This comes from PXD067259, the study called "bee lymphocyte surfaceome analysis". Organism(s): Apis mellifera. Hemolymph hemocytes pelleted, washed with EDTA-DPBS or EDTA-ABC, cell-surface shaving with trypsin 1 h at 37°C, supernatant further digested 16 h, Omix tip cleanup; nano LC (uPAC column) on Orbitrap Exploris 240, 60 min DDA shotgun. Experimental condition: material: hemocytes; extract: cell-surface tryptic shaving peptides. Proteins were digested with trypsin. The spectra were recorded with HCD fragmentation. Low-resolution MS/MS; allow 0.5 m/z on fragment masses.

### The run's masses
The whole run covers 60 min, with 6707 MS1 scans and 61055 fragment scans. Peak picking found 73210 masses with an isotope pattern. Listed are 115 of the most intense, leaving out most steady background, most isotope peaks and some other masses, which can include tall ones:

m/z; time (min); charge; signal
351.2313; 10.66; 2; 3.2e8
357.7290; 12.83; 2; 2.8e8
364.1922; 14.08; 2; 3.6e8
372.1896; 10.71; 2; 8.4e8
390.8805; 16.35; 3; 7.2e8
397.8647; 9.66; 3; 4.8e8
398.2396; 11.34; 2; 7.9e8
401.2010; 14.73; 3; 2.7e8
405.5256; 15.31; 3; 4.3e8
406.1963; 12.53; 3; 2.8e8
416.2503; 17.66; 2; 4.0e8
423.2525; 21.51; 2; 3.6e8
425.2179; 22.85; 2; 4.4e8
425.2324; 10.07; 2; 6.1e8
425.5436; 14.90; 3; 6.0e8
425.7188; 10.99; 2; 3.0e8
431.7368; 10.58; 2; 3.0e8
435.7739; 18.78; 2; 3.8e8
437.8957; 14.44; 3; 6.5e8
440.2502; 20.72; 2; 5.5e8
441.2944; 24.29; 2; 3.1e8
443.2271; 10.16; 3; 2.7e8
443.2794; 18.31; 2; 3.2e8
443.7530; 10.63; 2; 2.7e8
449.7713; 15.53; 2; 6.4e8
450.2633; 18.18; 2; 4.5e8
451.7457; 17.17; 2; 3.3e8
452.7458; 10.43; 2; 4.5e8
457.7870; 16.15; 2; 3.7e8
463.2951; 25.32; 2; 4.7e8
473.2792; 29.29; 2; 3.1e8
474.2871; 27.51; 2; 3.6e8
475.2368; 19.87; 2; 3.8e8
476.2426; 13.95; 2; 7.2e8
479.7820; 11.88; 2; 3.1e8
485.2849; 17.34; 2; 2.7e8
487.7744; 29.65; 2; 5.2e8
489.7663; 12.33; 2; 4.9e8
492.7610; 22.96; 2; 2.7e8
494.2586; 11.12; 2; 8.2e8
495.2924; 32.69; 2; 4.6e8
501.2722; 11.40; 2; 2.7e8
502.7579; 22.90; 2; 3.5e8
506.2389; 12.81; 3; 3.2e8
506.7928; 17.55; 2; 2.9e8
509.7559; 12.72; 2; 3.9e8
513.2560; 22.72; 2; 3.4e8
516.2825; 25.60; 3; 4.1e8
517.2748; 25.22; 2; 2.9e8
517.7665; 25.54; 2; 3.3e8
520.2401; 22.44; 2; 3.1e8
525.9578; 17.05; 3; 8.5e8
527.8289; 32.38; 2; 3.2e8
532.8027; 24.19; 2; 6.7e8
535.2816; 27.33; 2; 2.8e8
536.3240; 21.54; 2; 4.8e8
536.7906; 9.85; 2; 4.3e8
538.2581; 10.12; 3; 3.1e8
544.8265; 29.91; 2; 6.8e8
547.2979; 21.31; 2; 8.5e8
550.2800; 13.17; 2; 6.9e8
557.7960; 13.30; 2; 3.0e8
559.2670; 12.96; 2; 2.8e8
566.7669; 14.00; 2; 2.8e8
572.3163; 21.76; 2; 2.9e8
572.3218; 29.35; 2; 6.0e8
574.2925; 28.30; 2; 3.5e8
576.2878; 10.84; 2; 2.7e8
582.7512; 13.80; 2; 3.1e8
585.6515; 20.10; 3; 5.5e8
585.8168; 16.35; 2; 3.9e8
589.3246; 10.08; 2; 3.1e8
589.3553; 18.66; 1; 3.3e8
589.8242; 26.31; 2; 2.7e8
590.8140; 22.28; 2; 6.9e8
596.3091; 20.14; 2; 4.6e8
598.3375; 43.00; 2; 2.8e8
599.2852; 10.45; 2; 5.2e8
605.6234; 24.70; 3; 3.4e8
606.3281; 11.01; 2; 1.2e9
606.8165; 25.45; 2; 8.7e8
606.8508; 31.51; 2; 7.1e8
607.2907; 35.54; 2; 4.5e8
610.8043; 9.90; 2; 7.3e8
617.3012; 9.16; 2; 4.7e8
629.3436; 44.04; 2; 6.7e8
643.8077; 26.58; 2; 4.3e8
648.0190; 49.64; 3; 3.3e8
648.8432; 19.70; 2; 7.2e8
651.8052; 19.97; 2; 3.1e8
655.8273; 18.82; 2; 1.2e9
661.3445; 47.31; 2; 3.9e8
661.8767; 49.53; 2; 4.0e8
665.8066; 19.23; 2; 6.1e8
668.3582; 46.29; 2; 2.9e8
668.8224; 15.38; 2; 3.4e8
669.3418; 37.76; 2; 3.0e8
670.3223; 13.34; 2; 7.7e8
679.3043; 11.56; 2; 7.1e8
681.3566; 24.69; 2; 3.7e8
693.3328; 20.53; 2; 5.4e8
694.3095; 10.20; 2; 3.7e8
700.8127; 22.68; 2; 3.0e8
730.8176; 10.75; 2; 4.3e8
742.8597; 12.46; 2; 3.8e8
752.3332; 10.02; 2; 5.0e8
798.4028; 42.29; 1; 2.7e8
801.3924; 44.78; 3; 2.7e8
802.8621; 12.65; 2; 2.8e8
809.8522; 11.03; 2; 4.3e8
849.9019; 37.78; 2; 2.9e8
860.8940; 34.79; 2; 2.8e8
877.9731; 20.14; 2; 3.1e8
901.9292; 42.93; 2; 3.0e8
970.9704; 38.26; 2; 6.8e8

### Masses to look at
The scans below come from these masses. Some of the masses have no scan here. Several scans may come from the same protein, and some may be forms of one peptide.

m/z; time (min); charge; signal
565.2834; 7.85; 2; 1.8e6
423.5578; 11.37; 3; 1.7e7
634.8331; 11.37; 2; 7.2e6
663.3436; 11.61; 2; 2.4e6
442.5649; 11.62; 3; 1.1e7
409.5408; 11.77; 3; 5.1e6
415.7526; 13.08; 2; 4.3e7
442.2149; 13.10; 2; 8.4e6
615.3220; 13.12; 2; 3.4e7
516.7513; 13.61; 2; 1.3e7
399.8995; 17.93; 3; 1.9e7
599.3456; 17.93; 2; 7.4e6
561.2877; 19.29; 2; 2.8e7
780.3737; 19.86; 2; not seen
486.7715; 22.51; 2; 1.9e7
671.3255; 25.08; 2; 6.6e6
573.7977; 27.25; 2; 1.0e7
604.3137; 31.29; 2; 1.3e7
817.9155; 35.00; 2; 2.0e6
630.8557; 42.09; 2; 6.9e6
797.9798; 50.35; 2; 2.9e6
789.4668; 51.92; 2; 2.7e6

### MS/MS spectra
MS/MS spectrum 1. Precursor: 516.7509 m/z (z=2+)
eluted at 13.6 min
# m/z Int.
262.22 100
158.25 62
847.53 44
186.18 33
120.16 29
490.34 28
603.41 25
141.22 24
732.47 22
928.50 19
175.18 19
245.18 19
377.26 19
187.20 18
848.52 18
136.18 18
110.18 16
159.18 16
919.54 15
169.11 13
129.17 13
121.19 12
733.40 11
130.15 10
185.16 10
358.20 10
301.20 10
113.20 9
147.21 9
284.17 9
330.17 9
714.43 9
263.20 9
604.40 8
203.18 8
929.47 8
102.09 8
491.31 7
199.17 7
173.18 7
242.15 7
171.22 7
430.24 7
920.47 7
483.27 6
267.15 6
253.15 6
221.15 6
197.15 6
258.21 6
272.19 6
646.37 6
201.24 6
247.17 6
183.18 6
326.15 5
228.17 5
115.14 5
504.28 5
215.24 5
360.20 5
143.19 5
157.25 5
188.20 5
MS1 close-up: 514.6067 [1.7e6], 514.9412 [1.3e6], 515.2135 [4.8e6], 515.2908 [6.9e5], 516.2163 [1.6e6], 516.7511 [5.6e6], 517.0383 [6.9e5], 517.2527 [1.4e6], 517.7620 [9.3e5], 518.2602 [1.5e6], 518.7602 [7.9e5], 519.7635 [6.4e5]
Best hit: NADELLDSR
Certainty: very high, 99%
Source protein: Laminin subunit beta-2 (LOC726736, A0A7M7H5U2)
Peaks accounted for:
- 175.18: y1
- 262.22: y2
- 377.26: y3
- 490.34: y4
- 603.41: y5
- 732.47: y6
- 847.53: y7
- 186.18: b2
- 301.20: b3
- 430.24: b4
- 157.25: y1-H2O
- 245.18: y2-NH3
- 360.20: y3-NH3
- 714.43: y6-H2O
- 169.11: b2-NH3
- 284.17: b3-NH3
- 158.25: a2
- 491.31: y4 isotope
- 604.40: y5 isotope
- 733.40: y6 isotope
- 848.52: y7 isotope

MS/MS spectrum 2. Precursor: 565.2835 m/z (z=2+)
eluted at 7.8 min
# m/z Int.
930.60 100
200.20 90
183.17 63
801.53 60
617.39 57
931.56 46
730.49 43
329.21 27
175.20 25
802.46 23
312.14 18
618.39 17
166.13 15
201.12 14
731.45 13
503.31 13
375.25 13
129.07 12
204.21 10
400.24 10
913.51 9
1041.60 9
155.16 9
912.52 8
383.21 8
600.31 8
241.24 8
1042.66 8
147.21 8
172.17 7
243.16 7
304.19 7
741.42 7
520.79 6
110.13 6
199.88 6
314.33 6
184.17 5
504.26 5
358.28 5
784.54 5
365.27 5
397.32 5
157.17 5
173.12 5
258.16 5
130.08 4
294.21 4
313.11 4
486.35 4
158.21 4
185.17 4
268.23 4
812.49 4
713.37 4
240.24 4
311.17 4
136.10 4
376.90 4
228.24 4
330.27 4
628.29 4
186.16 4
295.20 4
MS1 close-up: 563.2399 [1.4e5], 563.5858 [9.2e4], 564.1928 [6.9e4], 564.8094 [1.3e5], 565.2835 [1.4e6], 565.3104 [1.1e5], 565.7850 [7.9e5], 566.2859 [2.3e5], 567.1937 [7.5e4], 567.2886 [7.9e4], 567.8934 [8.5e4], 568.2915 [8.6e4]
Best hit: AQEAINQAER
Certainty: very high, 99%
Source protein: Laminin subunit beta-2 (LOC726736, A0A7M7H5U2)
Peaks accounted for:
- 175.20: y1
- 304.19: y2
- 375.25: y3
- 503.31: y4
- 617.39: y5
- 730.49: y6
- 801.53: y7
- 930.60: y8
- 200.20: b2
- 329.21: b3
- 400.24: b4
- 157.17: y1-H2O
- 358.28: y3-NH3
- 486.35: y4-NH3
- 600.31: y5-NH3
- 713.37: y6-NH3
- 784.54: y7-NH3
- 912.52: y8-H2O
- 913.51: y8-NH3
- 1041.60: y9-NH3
- 183.17: b2-NH3
- 311.17: b3-H2O
- 312.14: b3-NH3
- 383.21: b4-NH3
- 172.17: a2
- 504.26: y4 isotope
- 618.39: y5 isotope
- 731.45: y6 isotope
- 802.46: y7 isotope
- 931.56: y8 isotope
- 1042.66: y9-NH3 isotope

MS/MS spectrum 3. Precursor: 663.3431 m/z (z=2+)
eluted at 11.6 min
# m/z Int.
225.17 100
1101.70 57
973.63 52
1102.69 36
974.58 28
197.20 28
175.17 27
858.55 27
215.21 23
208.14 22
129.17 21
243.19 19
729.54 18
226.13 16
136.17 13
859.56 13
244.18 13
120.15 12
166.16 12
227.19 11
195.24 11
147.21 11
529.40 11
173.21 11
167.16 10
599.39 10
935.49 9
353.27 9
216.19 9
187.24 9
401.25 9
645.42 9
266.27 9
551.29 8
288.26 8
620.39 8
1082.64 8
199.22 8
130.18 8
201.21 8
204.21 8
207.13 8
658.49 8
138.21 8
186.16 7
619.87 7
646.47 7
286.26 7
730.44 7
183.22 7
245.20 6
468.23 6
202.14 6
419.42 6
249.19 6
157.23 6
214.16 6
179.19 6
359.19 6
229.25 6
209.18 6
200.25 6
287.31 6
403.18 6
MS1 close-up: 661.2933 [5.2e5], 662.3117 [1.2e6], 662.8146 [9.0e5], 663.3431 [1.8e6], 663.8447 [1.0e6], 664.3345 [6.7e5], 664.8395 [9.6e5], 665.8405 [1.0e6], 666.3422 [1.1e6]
Best hit: SHKDEAEQLLR
Certainty: very high, 99%
Source protein: Laminin subunit beta-2 (LOC726736, A0A7M7H5U2)
Peaks accounted for:
- 175.17: y1
- 288.26: y2
- 401.25: y3
- 529.40: y4
- 658.49: y5
- 729.54: y6
- 858.55: y7
- 973.63: y8
- 1101.70: y9
- 551.29: y9++
- 619.87: y10++
- 225.17: b2
- 353.27: b3
- 468.23: b4
- 157.23: y1-H2O
- 207.13: b2-H2O
- 197.20: a2
- 730.44: y6 isotope
- 859.56: y7 isotope
- 974.58: y8 isotope
- 1102.69: y9 isotope

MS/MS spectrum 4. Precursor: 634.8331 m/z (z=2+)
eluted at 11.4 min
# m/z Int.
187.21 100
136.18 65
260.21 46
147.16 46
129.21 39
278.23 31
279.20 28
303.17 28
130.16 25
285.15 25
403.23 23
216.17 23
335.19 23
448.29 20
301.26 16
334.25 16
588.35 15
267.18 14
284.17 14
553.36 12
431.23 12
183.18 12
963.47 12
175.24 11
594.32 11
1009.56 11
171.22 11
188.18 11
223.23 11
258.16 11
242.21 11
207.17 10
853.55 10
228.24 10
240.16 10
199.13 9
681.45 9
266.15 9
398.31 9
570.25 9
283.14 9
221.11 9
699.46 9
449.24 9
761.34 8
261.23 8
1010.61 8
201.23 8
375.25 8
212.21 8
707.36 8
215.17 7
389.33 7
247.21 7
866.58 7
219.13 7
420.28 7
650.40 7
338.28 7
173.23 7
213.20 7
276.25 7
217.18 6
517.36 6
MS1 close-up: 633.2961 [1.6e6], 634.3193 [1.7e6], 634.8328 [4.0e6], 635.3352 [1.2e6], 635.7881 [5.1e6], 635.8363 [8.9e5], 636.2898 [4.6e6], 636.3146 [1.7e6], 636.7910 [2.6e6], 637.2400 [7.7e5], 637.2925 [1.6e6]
Best hit: TNSLHQAAADLK
Certainty: very high, 99%
Source protein: Laminin subunit beta-2 (LOC726736, A0A7M7H5U2)
Peaks accounted for:
- 147.16: y1
- 260.21: y2
- 375.25: y3
- 517.36: y5
- 588.35: y6
- 853.55: y8
- 216.17: b2
- 303.17: b3
- 553.36: b5
- 681.45: b6
- 1009.56: b10
- 129.21: y1-H2O
- 242.21: y2-H2O
- 199.13: b2-NH3
- 285.15: b3-H2O
- 398.31: b4-H2O
- 866.58: a9
- 1010.61: b10 isotope

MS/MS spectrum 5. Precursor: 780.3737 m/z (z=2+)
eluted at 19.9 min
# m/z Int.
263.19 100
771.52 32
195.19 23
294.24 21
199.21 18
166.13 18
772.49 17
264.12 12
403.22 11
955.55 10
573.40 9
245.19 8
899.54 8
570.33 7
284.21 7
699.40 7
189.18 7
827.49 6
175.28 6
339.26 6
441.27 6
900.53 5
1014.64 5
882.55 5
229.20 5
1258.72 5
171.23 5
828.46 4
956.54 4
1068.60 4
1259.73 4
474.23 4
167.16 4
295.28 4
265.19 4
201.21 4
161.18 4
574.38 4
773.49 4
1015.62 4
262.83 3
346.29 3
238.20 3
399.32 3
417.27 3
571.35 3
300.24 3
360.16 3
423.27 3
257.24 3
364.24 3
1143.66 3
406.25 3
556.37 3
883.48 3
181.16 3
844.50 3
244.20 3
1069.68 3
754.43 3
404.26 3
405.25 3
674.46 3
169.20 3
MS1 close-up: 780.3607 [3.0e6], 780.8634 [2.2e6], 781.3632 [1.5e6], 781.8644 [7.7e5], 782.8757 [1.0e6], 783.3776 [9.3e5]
Best hit: STLDEDQPTPAMVR
Certainty: very high, 99%
Source protein: Laminin subunit beta-2 (LOC726736, A0A7M7H5U2)
Peaks accounted for:
- 175.28: y1
- 573.40: y5
- 674.46: y6
- 899.54: y8
- 1014.64: y9
- 1143.66: y10
- 189.18: b2
- 417.27: b4
- 257.24: y2-NH3
- 556.37: y5-NH3
- 754.43: y7-NH3
- 882.55: y8-NH3
- 171.23: b2-H2O
- 284.21: b3-H2O
- 399.32: b4-H2O
- 161.18: a2
- 574.38: y5 isotope
- 883.48: y8-NH3 isotope
- 900.53: y8 isotope
- 1015.62: y9 isotope

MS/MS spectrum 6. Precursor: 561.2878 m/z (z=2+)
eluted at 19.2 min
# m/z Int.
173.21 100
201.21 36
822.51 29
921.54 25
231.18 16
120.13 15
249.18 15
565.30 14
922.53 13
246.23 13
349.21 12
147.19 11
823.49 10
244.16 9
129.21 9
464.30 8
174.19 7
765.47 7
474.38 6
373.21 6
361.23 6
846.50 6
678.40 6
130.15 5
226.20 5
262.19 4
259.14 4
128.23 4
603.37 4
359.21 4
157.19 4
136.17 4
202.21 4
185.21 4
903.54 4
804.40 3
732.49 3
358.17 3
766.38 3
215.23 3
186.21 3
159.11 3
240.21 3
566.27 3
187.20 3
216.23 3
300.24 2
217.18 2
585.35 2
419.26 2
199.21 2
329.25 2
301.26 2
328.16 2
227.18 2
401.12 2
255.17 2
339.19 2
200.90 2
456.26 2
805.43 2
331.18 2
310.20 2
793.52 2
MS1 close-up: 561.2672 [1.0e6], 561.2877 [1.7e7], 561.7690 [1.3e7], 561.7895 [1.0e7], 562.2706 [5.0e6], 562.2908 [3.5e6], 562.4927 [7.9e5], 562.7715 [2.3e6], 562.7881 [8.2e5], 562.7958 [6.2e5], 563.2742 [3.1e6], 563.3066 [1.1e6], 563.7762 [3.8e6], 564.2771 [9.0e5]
Best hit: SIVGSLTDSDK
Certainty: very high, 99%
Source protein: Laminin subunit beta-2 (LOC726736, A0A7M7H5U2)
Peaks accounted for:
- 147.19: y1
- 262.19: y2
- 349.21: y3
- 464.30: y4
- 565.30: y5
- 678.40: y6
- 765.47: y7
- 822.51: y8
- 921.54: y9
- 201.21: b2
- 300.24: b3
- 129.21: y1-H2O
- 244.16: y2-H2O
- 804.40: y8-H2O
- 903.54: y9-H2O
- 173.21: a2
- 329.25: a4
- 566.27: y5 isotope
- 766.38: y7 isotope
- 823.49: y8 isotope
- 922.53: y9 isotope

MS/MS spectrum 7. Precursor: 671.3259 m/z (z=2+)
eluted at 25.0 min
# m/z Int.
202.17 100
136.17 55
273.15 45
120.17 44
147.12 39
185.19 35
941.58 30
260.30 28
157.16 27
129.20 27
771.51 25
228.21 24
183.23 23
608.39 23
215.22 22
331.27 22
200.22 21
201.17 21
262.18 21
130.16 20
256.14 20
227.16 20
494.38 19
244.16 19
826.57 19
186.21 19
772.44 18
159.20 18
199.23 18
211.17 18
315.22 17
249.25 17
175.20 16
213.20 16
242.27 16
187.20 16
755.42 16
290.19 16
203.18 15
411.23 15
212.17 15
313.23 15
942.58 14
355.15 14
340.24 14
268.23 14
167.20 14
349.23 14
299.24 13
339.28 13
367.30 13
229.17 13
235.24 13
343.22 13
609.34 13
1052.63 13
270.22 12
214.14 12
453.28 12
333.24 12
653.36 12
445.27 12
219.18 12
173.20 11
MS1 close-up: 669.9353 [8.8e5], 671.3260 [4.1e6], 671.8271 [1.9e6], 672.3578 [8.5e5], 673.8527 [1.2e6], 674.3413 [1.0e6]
Best hit: SNAQDAFNYALK
Certainty: very high, 99%
Source protein: Laminin subunit beta-2 (LOC726736, A0A7M7H5U2)
Peaks accounted for:
- 147.12: y1
- 260.30: y2
- 331.27: y3
- 494.38: y4
- 608.39: y5
- 755.42: y6
- 826.57: y7
- 941.58: y8
- 202.17: b2
- 273.15: b3
- 129.20: y1-H2O
- 242.27: y2-H2O
- 185.19: b2-NH3
- 256.14: b3-NH3
- 120.17: immonium F
- 136.17: immonium Y
- 942.58: y8 isotope

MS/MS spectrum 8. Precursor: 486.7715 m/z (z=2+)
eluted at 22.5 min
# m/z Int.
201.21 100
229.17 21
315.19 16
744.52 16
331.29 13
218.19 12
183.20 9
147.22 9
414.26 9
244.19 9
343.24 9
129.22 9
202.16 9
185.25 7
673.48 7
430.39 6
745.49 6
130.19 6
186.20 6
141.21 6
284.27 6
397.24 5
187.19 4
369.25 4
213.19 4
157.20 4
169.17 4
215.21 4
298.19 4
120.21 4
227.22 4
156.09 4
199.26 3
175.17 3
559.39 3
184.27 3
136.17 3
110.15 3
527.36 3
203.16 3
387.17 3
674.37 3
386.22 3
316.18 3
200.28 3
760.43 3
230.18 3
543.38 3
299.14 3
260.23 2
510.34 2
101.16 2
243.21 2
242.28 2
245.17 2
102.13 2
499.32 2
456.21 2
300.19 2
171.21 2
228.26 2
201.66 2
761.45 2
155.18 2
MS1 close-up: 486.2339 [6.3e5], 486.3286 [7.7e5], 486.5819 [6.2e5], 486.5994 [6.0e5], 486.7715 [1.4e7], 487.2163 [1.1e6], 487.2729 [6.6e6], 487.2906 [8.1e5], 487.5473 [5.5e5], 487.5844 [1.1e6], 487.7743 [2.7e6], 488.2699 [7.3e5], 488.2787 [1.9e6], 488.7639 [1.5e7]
Best hit: DLANEVLAK
Certainty: very high, 99%
Source protein: Laminin subunit beta-2 (LOC726736, A0A7M7H5U2)
Peaks accounted for:
- 147.22: y1
- 218.19: y2
- 331.29: y3
- 430.39: y4
- 559.39: y5
- 673.48: y6
- 744.52: y7
- 229.17: b2
- 414.26: b4
- 543.38: b5
- 129.22: y1-H2O
- 397.24: b4-NH3
- 201.21: a2
- 674.37: y6 isotope
- 745.49: y7 isotope

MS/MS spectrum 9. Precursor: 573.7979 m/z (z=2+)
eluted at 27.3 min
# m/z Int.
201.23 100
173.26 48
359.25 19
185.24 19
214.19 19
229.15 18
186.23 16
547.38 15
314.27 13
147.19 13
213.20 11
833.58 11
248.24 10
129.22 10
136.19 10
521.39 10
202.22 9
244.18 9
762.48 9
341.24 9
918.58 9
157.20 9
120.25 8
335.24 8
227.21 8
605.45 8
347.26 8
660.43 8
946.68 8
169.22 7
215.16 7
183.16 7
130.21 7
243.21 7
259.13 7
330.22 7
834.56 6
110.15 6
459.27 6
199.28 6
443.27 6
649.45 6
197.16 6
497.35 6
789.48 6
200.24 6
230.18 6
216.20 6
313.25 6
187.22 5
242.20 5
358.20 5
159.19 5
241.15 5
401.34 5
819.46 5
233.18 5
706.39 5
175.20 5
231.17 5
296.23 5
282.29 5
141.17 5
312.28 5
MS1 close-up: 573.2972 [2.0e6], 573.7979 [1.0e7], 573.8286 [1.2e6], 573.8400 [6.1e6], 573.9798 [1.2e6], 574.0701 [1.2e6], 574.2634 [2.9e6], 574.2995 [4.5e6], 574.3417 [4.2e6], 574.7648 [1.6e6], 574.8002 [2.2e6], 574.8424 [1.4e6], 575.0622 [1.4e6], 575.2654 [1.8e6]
Best hit: DLEEIAEVTK
Certainty: very high, 98%
Source protein: Laminin subunit beta-2 (LOC726736, A0A7M7H5U2)
Peaks accounted for:
- 147.19: y1
- 248.24: y2
- 347.26: y3
- 547.38: y5
- 660.43: y6
- 789.48: y7
- 918.58: y8
- 229.15: b2
- 358.20: b3
- 129.22: y1-H2O
- 341.24: b3-NH3
- 201.23: a2

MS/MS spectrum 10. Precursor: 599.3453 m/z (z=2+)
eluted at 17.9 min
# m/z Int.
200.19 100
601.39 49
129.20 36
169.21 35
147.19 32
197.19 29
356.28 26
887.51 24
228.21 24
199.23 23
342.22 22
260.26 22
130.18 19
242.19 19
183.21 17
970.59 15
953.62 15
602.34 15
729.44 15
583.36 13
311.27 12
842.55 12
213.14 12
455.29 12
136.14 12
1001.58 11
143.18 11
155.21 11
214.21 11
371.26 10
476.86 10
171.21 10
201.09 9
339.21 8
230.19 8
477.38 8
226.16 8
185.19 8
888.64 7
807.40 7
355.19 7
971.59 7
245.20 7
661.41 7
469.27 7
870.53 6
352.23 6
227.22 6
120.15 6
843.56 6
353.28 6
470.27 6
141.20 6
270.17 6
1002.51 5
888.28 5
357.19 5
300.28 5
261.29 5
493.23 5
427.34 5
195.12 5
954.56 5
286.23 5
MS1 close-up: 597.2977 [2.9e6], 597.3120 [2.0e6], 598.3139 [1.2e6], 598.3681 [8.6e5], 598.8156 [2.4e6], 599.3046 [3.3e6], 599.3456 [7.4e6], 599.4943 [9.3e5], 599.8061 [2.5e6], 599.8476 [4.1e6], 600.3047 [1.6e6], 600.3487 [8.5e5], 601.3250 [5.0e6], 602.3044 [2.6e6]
Best hit: NIQLKPDEIK
Certainty: very high, 99%
Source protein: Laminin subunit beta-2 (LOC726736, A0A7M7H5U2)
Peaks accounted for:
- 147.19: y1
- 260.26: y2
- 601.39: y5
- 729.44: y6
- 842.55: y7
- 970.59: y8
- 228.21: b2
- 356.28: b3
- 469.27: b4
- 129.20: y1-H2O
- 242.19: y2-H2O
- 371.26: y3-H2O
- 583.36: y5-H2O
- 953.62: y8-NH3
- 339.21: b3-NH3
- 200.19: a2
- 357.19: b3 isotope
- 602.34: y5 isotope
- 843.56: y7 isotope
- 954.56: y8-NH3 isotope
- 971.59: y8 isotope

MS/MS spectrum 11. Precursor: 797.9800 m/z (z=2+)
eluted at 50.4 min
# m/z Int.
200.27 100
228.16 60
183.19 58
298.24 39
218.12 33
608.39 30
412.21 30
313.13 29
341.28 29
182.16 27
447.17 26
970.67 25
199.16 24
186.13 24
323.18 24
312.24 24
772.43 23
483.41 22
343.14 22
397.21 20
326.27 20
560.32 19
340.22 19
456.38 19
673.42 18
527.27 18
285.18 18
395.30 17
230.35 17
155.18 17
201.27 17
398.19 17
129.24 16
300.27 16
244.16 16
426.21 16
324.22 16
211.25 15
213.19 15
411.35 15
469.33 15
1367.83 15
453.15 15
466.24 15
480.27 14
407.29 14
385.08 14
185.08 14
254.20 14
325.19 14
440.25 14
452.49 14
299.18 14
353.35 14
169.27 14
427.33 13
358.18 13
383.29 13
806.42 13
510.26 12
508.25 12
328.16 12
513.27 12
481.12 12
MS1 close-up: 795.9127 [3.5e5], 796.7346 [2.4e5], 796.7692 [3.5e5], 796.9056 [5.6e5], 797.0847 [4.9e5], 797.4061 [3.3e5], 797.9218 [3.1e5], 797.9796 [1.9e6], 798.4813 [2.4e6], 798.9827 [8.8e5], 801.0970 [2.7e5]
Best hit: QVLANVVVVLLNDAK
Certainty: very high, 99%
Source protein: Laminin subunit beta-2 (LOC726736, A0A7M7H5U2)
Peaks accounted for:
- 218.12: y2
- 447.17: y4
- 560.32: y5
- 673.42: y6
- 772.43: y7
- 970.67: y9
- 1367.83: y13
- 228.16: b2
- 341.28: b3
- 412.21: b4
- 323.18: b3-H2O
- 395.30: b4-NH3
- 508.25: b5-H2O
- 608.39: b6-NH3
- 806.42: b8-NH3
- 200.27: a2 or y2-H2O

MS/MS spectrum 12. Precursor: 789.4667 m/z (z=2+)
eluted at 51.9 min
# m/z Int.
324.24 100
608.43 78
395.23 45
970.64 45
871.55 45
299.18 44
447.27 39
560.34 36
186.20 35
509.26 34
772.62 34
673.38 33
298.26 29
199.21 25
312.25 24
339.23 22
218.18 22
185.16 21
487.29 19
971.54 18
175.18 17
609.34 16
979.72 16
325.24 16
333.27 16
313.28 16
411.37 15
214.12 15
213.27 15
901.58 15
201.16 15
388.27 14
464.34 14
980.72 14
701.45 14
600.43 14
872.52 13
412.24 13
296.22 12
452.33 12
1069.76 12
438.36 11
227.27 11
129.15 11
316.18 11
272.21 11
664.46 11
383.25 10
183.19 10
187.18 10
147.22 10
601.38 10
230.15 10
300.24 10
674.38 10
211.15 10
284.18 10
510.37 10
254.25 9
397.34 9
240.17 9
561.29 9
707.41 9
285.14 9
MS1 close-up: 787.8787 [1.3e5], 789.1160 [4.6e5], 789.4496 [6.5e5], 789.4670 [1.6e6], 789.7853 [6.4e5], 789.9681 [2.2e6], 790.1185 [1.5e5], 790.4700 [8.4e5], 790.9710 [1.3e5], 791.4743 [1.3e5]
Relative to scan 11, the neutral mass is about 17.03 Da lighter. The peaks in common include that scan's y2, y4, y5, y6, y7 and y9. Moved by the same mass: that scan's b2 to 211.15, b3 to 324.24, b4 to 395.23.
Best hit: (pyro)-QVLANVVVVLLNDAK
Certainty: very high, 99%
Source protein: Laminin subunit beta-2 (LOC726736, A0A7M7H5U2)
Peaks accounted for:
- 147.22: y1
- 218.18: y2
- 333.27: y3
- 447.27: y4
- 560.34: y5
- 673.38: y6
- 772.62: y7
- 871.55: y8
- 970.64: y9
- 1069.76: y10
- 211.15: b2
- 324.24: b3
- 395.23: b4
- 509.26: b5
- 608.43: b6
- 707.41: b7
- 129.15: y1-H2O
- 201.16: y2-NH3
- 316.18: y3-NH3
- 183.19: a2
- 296.22: a3
- 510.37: b5 isotope
- 561.29: y5 isotope
- 609.34: b6 isotope
- 674.38: y6 isotope
- 872.52: y8 isotope
- 971.54: y9 isotope

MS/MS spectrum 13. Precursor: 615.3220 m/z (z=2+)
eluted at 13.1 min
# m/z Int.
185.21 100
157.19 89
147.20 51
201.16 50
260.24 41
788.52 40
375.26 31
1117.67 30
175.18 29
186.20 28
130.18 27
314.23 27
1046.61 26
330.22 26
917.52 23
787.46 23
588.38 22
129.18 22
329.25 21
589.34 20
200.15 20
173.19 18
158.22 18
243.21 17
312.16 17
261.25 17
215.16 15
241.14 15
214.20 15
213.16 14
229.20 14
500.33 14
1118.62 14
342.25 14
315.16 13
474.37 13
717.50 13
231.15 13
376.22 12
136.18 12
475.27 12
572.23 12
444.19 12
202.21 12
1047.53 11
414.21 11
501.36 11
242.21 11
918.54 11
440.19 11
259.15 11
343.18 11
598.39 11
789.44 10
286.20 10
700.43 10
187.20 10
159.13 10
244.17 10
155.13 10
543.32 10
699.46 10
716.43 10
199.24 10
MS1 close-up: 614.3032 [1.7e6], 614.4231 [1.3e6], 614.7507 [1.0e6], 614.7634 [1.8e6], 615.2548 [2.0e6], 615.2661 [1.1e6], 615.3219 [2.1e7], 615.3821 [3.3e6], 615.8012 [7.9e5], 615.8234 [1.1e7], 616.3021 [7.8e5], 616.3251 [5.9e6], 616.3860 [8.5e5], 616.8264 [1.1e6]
Best hit: IAEEAQNVDIK
Certainty: very high, 99%
Source protein: Laminin subunit beta-2 (LOC726736, A0A7M7H5U2)
Peaks accounted for:
- 147.20: y1
- 260.24: y2
- 375.26: y3
- 474.37: y4
- 588.38: y5
- 716.43: y6
- 787.46: y7
- 185.21: b2
- 314.23: b3
- 129.18: y1-H2O
- 243.21: y2-NH3
- 157.19: a2
- 286.20: a3

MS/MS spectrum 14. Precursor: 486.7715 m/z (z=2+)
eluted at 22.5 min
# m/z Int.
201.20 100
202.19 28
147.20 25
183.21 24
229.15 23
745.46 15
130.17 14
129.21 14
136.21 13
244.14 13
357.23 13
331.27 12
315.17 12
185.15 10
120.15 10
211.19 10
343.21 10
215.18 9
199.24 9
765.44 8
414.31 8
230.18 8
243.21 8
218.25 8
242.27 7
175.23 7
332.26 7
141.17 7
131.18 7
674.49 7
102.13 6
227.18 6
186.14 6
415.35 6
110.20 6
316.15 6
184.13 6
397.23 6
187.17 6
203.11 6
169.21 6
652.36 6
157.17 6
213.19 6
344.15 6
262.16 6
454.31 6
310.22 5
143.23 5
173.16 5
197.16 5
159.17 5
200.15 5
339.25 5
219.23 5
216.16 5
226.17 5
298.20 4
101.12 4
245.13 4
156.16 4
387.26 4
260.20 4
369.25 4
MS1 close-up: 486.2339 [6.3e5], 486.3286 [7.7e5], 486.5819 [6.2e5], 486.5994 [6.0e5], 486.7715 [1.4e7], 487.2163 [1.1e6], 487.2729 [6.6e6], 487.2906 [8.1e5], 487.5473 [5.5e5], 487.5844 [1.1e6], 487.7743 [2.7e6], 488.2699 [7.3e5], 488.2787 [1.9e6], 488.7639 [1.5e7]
The same precursor as scan 8 and at about the same time. The peaks in common include scan 8's b2, b4, y1, y2 and y3.
Best hit: DLANEVLAK
Certainty: very high, 99%
Source protein: Laminin subunit beta-2 (LOC726736, A0A7M7H5U2)
Peaks accounted for:
- 147.20: y1
- 218.25: y2
- 331.27: y3
- 229.15: b2
- 414.31: b4
- 129.21: y1-H2O
- 130.17: y1-NH3
- 211.19: b2-H2O
- 397.23: b4-NH3
- 201.20: a2

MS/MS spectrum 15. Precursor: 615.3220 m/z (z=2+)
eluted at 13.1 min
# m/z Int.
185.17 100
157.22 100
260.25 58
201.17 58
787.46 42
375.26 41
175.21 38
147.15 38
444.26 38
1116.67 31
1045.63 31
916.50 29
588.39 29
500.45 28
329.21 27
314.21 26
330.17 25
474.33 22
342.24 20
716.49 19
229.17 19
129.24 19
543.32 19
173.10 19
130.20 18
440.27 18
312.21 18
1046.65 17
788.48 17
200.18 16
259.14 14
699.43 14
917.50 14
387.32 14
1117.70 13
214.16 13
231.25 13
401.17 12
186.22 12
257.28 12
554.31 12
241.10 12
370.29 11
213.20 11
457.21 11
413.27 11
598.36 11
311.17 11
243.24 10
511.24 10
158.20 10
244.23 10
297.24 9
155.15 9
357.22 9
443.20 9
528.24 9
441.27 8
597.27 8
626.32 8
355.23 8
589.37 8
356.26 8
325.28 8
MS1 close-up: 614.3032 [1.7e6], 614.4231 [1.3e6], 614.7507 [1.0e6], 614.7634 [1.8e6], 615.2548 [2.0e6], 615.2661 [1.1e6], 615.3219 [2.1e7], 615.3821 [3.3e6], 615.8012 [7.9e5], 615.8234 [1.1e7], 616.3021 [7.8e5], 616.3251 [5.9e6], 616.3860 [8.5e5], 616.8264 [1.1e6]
Same precursor as scan 13 and at about the same time. Shared peaks include scan 13's b3, y1, y2, y3, y4, y5, y6 and y7.
Best hit: IAEEAQNVDIK
Certainty: very high, 99%
Source protein: Laminin subunit beta-2 (LOC726736, A0A7M7H5U2)
Peaks accounted for:
- 147.15: y1
- 260.25: y2
- 375.26: y3
- 474.33: y4
- 588.39: y5
- 716.49: y6
- 787.46: y7
- 916.50: y8
- 1045.63: y9
- 1116.67: y10
- 185.17: b2
- 314.21: b3
- 443.20: b4
- 129.24: y1-H2O
- 243.24: y2-NH3
- 357.22: y3-H2O
- 699.43: y6-NH3
- 157.22: a2
- 589.37: y5 isotope
- 788.48: y7 isotope
- 917.50: y8 isotope
- 1046.65: y9 isotope
- 1117.70: y10 isotope

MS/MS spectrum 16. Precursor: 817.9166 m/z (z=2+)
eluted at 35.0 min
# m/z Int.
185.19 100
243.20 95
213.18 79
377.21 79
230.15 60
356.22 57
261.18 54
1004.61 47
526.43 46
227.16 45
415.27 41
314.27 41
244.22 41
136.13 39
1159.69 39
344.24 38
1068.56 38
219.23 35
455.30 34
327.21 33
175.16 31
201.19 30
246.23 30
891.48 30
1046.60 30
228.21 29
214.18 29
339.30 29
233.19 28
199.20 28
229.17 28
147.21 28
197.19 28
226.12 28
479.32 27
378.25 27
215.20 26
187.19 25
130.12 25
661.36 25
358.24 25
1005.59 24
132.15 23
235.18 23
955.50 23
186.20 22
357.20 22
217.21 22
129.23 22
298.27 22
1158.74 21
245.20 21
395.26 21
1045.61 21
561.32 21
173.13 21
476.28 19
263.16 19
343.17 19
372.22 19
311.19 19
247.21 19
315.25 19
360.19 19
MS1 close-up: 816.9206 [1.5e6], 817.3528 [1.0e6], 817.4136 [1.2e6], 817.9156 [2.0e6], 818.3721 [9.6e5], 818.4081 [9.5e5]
Best hit: NDFVLNQEISVEAR selected as M+1
Certainty: very high, 98%
Source protein: Laminin subunit beta-2 (LOC726736, A0A7M7H5U2)
Peaks accounted for:
- 175.16: y1
- 246.23: y2
- 561.32: y5
- 1045.61: y9
- 1158.74: y10
- 230.15: b2
- 377.21: b3
- 476.28: b4
- 358.24: y3-NH3
- 213.18: b2-NH3
- 360.19: b3-NH3
- 378.25: b3 isotope

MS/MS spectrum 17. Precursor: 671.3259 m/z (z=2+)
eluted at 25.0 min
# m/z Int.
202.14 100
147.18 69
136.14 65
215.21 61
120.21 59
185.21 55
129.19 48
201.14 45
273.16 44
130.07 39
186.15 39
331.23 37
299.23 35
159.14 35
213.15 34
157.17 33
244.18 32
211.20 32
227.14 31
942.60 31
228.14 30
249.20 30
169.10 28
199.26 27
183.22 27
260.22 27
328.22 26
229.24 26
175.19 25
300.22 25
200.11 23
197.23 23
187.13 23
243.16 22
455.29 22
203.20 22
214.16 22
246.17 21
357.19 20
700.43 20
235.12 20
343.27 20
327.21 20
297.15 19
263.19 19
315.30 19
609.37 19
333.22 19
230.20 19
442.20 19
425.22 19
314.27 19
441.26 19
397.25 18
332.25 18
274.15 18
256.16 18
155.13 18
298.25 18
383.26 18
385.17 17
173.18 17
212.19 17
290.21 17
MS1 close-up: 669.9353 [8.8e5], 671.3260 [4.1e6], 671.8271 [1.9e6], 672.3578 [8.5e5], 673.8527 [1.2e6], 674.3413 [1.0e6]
The same precursor as scan 7 and at about the same time. Recurring here: that scan's b2, b3, y1, y2 and y3.
Best hit: SNAQDAFNYALK
Certainty: high, 90%
Source protein: Laminin subunit beta-2 (LOC726736, A0A7M7H5U2)
Peaks accounted for:
- 147.18: y1
- 260.22: y2
- 331.23: y3
- 202.14: b2
- 273.16: b3
- 129.19: y1-H2O
- 243.16: y2-NH3
- 314.27: y3-NH3
- 256.16: b3-NH3
- 383.26: b4-H2O
- 120.21: immonium F
- 136.14: immonium Y

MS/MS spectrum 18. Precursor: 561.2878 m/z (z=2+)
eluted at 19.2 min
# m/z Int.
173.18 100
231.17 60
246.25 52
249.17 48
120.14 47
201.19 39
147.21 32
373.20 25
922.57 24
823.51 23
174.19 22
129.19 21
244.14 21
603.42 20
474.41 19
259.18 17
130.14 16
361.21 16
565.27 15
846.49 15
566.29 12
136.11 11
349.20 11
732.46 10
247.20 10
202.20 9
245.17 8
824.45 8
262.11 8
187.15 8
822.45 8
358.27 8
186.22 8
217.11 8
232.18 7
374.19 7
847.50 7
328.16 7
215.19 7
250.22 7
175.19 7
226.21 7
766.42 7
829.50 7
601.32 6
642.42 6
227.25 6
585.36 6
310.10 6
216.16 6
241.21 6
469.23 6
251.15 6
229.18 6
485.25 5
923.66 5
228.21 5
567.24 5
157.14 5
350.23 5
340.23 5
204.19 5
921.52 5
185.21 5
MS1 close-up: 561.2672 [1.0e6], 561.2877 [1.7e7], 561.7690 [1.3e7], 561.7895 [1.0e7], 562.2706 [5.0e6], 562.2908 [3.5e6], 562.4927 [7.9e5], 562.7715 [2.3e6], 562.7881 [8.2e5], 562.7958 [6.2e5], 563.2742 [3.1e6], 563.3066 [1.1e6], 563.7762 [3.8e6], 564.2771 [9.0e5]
Same precursor as scan 6 and at about the same time. Recurring here: that scan's b2, y1, y2, y3, y5, y8 and y9.
Best hit: SIVGSLTDSDK
Certainty: very high, 99%
Source protein: Laminin subunit beta-2 (LOC726736, A0A7M7H5U2)
Peaks accounted for:
- 147.21: y1
- 262.11: y2
- 349.20: y3
- 565.27: y5
- 822.45: y8
- 921.52: y9
- 201.19: b2
- 129.19: y1-H2O
- 244.14: y2-H2O
- 173.18: a2

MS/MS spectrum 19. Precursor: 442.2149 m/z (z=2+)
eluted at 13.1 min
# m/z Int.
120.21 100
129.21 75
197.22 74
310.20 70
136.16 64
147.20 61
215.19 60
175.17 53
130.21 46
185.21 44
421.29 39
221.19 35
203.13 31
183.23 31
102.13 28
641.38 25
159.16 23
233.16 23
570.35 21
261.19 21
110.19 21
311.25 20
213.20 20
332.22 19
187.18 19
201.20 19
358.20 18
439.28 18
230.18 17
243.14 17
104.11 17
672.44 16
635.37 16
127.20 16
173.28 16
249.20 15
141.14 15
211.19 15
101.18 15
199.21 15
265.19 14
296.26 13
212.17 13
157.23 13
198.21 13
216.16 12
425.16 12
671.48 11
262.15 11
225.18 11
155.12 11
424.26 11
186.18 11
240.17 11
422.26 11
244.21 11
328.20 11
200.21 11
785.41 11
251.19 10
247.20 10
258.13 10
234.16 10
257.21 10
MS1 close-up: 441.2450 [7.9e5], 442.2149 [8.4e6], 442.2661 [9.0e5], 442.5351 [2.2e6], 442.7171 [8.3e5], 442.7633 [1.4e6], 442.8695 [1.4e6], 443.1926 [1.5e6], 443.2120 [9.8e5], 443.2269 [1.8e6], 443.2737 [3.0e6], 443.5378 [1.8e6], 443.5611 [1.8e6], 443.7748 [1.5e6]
Best hit: ELAMEYK
Certainty: very high, 99%
Source protein: Laminin subunit beta-2 (LOC726736, A0A7M7H5U2)
Peaks accounted for:
- 147.20: y1
- 310.20: y2
- 439.28: y3
- 570.35: y4
- 641.38: y5
- 243.14: b2
- 129.21: y1-H2O
- 225.18: b2-H2O
- 296.26: b3-H2O
- 102.13: a1
- 215.19: a2
- 104.11: immonium M
- 136.16: immonium Y

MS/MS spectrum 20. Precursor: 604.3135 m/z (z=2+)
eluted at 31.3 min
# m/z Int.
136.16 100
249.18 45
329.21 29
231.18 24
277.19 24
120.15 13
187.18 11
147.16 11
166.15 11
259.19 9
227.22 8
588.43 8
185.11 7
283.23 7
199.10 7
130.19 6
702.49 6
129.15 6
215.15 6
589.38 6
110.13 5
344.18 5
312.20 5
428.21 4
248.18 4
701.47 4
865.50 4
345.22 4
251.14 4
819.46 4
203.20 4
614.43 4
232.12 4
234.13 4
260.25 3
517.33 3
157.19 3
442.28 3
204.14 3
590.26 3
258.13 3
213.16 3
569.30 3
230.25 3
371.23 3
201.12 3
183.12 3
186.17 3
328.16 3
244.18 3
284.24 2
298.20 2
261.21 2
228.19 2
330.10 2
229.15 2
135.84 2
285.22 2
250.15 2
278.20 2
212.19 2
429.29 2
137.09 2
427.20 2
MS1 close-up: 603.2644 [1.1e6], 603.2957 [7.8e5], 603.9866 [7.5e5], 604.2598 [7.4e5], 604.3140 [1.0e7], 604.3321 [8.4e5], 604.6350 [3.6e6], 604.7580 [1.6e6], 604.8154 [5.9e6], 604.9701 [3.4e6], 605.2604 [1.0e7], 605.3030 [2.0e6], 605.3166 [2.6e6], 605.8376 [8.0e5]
Best hit: DDLYLAEQLK
Certainty: very high, 99%
Source protein: Laminin subunit beta-2 (LOC726736, A0A7M7H5U2)
Peaks accounted for:
- 147.16: y1
- 517.33: y4
- 588.43: y5
- 701.47: y6
- 231.18: b2
- 344.18: b3
- 129.15: y1-H2O
- 130.19: y1-NH3
- 213.16: b2-H2O
- 203.20: a2
- 136.16: immonium Y

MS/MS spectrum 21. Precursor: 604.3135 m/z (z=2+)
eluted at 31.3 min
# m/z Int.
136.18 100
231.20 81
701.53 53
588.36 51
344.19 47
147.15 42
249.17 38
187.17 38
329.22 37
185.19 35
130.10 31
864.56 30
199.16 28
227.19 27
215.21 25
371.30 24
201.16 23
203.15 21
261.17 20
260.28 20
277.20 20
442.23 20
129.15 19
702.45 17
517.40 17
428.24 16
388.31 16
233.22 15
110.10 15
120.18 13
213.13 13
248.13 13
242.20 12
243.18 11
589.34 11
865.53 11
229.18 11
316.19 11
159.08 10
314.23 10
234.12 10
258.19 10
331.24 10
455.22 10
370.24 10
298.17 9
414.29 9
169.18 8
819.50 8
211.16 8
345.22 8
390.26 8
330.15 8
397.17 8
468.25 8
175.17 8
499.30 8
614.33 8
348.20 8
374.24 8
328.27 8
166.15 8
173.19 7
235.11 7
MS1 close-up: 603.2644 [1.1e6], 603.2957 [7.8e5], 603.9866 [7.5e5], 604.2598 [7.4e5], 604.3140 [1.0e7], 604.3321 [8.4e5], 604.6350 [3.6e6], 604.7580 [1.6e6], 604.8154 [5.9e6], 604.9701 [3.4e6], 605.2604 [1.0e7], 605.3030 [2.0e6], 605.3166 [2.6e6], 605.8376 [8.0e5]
The same precursor as scan 20 and at about the same time. Recurring here: that scan's b2, b3, y1, y4, y5 and y6.
Best hit: DDLYLAEQLK
Certainty: very high, 99%
Source protein: Laminin subunit beta-2 (LOC726736, A0A7M7H5U2)
Peaks accounted for:
- 147.15: y1
- 260.28: y2
- 388.31: y3
- 517.40: y4
- 588.36: y5
- 701.53: y6
- 864.56: y7
- 231.20: b2
- 344.19: b3
- 129.15: y1-H2O
- 242.20: y2-H2O
- 370.24: y3-H2O
- 371.30: y3-NH3
- 499.30: y4-H2O
- 213.13: b2-H2O
- 203.15: a2
- 316.19: a3
- 136.18: immonium Y
- 589.34: y5 isotope
- 702.45: y6 isotope
- 865.53: y7 isotope

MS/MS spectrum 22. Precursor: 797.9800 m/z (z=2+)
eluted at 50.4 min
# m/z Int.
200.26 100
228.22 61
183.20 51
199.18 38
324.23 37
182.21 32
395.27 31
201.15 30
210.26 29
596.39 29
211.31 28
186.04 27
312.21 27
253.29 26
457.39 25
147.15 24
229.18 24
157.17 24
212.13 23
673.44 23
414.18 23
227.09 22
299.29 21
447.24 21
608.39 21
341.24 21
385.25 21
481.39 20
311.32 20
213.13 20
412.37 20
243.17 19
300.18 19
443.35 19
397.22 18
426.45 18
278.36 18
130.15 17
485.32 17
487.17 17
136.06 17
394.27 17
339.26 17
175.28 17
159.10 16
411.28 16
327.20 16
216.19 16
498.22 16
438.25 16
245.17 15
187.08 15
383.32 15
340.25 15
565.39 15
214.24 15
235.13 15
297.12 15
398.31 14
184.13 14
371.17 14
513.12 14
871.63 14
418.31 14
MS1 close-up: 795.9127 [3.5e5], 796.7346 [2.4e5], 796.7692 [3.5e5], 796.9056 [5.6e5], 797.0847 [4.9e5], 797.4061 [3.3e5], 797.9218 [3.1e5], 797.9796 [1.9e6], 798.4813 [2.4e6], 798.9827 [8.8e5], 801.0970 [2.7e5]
Same precursor as scan 11 and at about the same time. Recurring here: that scan's b2, b3, b4, y4 and y6.
Best hit: QVLANVVVVLLNDAK
Certainty: very high, 99%
Source protein: Laminin subunit beta-2 (LOC726736, A0A7M7H5U2)
Peaks accounted for:
- 147.15: y1
- 447.24: y4
- 673.44: y6
- 871.63: y8
- 228.22: b2
- 341.24: b3
- 412.37: b4
- 130.15: y1-NH3
- 210.26: b2-H2O
- 324.23: b3-NH3
- 394.27: b4-H2O
- 395.27: b4-NH3
- 608.39: b6-NH3
- 200.26: a2

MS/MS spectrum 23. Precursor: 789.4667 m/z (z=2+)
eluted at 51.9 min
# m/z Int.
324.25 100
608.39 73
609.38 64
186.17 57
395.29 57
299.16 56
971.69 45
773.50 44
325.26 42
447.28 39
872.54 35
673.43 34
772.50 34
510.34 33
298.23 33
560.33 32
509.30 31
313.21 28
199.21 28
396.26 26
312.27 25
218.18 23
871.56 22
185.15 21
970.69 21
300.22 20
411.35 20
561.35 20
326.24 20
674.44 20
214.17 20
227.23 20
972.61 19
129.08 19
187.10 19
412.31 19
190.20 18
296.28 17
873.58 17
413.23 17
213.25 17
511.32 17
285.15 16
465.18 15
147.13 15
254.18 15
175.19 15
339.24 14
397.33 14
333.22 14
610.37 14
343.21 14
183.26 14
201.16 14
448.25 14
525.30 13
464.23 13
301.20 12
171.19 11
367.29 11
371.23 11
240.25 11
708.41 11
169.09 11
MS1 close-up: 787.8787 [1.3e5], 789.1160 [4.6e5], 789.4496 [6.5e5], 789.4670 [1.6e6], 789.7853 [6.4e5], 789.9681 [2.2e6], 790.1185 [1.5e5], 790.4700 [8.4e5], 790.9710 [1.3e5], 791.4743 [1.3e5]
Same precursor as scan 12 and at about the same time. Shared peaks include that scan's y2, y3, y4, y5, y6, y7, y8 and y9.
Best hit: (pyro)-QVLANVVVVLLNDAK
Certainty: very high, 99%
Source protein: Laminin subunit beta-2 (LOC726736, A0A7M7H5U2)
Peaks accounted for:
- 147.13: y1
- 218.18: y2
- 333.22: y3
- 447.28: y4
- 560.33: y5
- 673.43: y6
- 772.50: y7
- 871.56: y8
- 970.69: y9
- 324.25: b3
- 395.29: b4
- 509.30: b5
- 608.39: b6
- 129.08: y1-H2O
- 201.16: y2-NH3
- 296.28: a3
- 367.29: a4
- 448.25: y4 isotope
- 674.44: y6 isotope

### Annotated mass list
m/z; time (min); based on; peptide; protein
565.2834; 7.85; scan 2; AQEAINQAER; Laminin subunit beta-2 (A0A7M7H5U2)
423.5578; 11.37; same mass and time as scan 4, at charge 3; TNSLHQAAADLK; Laminin subunit beta-2 (A0A7M7H5U2)
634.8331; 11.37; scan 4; TNSLHQAAADLK; Laminin subunit beta-2 (A0A7M7H5U2)
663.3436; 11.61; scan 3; SHKDEAEQLLR; Laminin subunit beta-2 (A0A7M7H5U2)
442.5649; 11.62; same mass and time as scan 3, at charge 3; SHKDEAEQLLR; Laminin subunit beta-2 (A0A7M7H5U2)
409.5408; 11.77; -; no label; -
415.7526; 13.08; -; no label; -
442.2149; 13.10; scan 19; ELAMEYK; Laminin subunit beta-2 (A0A7M7H5U2)
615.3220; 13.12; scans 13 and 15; IAEEAQNVDIK; Laminin subunit beta-2 (A0A7M7H5U2)
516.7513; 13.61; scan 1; NADELLDSR; Laminin subunit beta-2 (A0A7M7H5U2)
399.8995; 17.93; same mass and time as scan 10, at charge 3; NIQLKPDEIK; Laminin subunit beta-2 (A0A7M7H5U2)
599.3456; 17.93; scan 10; NIQLKPDEIK; Laminin subunit beta-2 (A0A7M7H5U2)
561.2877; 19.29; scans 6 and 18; SIVGSLTDSDK; Laminin subunit beta-2 (A0A7M7H5U2)
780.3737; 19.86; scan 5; STLDEDQPTPAMVR; Laminin subunit beta-2 (A0A7M7H5U2)
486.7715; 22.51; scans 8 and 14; DLANEVLAK; Laminin subunit beta-2 (A0A7M7H5U2)
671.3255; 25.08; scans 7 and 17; SNAQDAFNYALK; Laminin subunit beta-2 (A0A7M7H5U2)
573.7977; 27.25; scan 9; DLEEIAEVTK; Laminin subunit beta-2 (A0A7M7H5U2)
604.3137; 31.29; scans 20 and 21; DDLYLAEQLK; Laminin subunit beta-2 (A0A7M7H5U2)
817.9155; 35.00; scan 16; NDFVLNQEISVEAR selected as M+1; Laminin subunit beta-2 (A0A7M7H5U2)
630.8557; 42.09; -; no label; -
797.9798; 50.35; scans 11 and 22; QVLANVVVVLLNDAK; Laminin subunit beta-2 (A0A7M7H5U2)
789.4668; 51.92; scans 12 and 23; (pyro)-QVLANVVVVLLNDAK; Laminin subunit beta-2 (A0A7M7H5U2)

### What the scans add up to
- Scans 1, 2, 3, 4, 5, 6, 7, 8, 9, 10, 11, 12, 13, 14, 15, 16, 17, 18, 19, 20, 21, 22 and 23: 15 peptides of Laminin subunit beta-2 (LOC726736, A0A7M7H5U2). These scans cover residues 1315-1326, 1467-1477, 1491-1502, 1523-1555, 1563-1573, 1580-1589, 1603-1617, 1623-1632, 1640-1649, 1679-1692, 1694-1704 and 1707-1722 of its 1801 residues.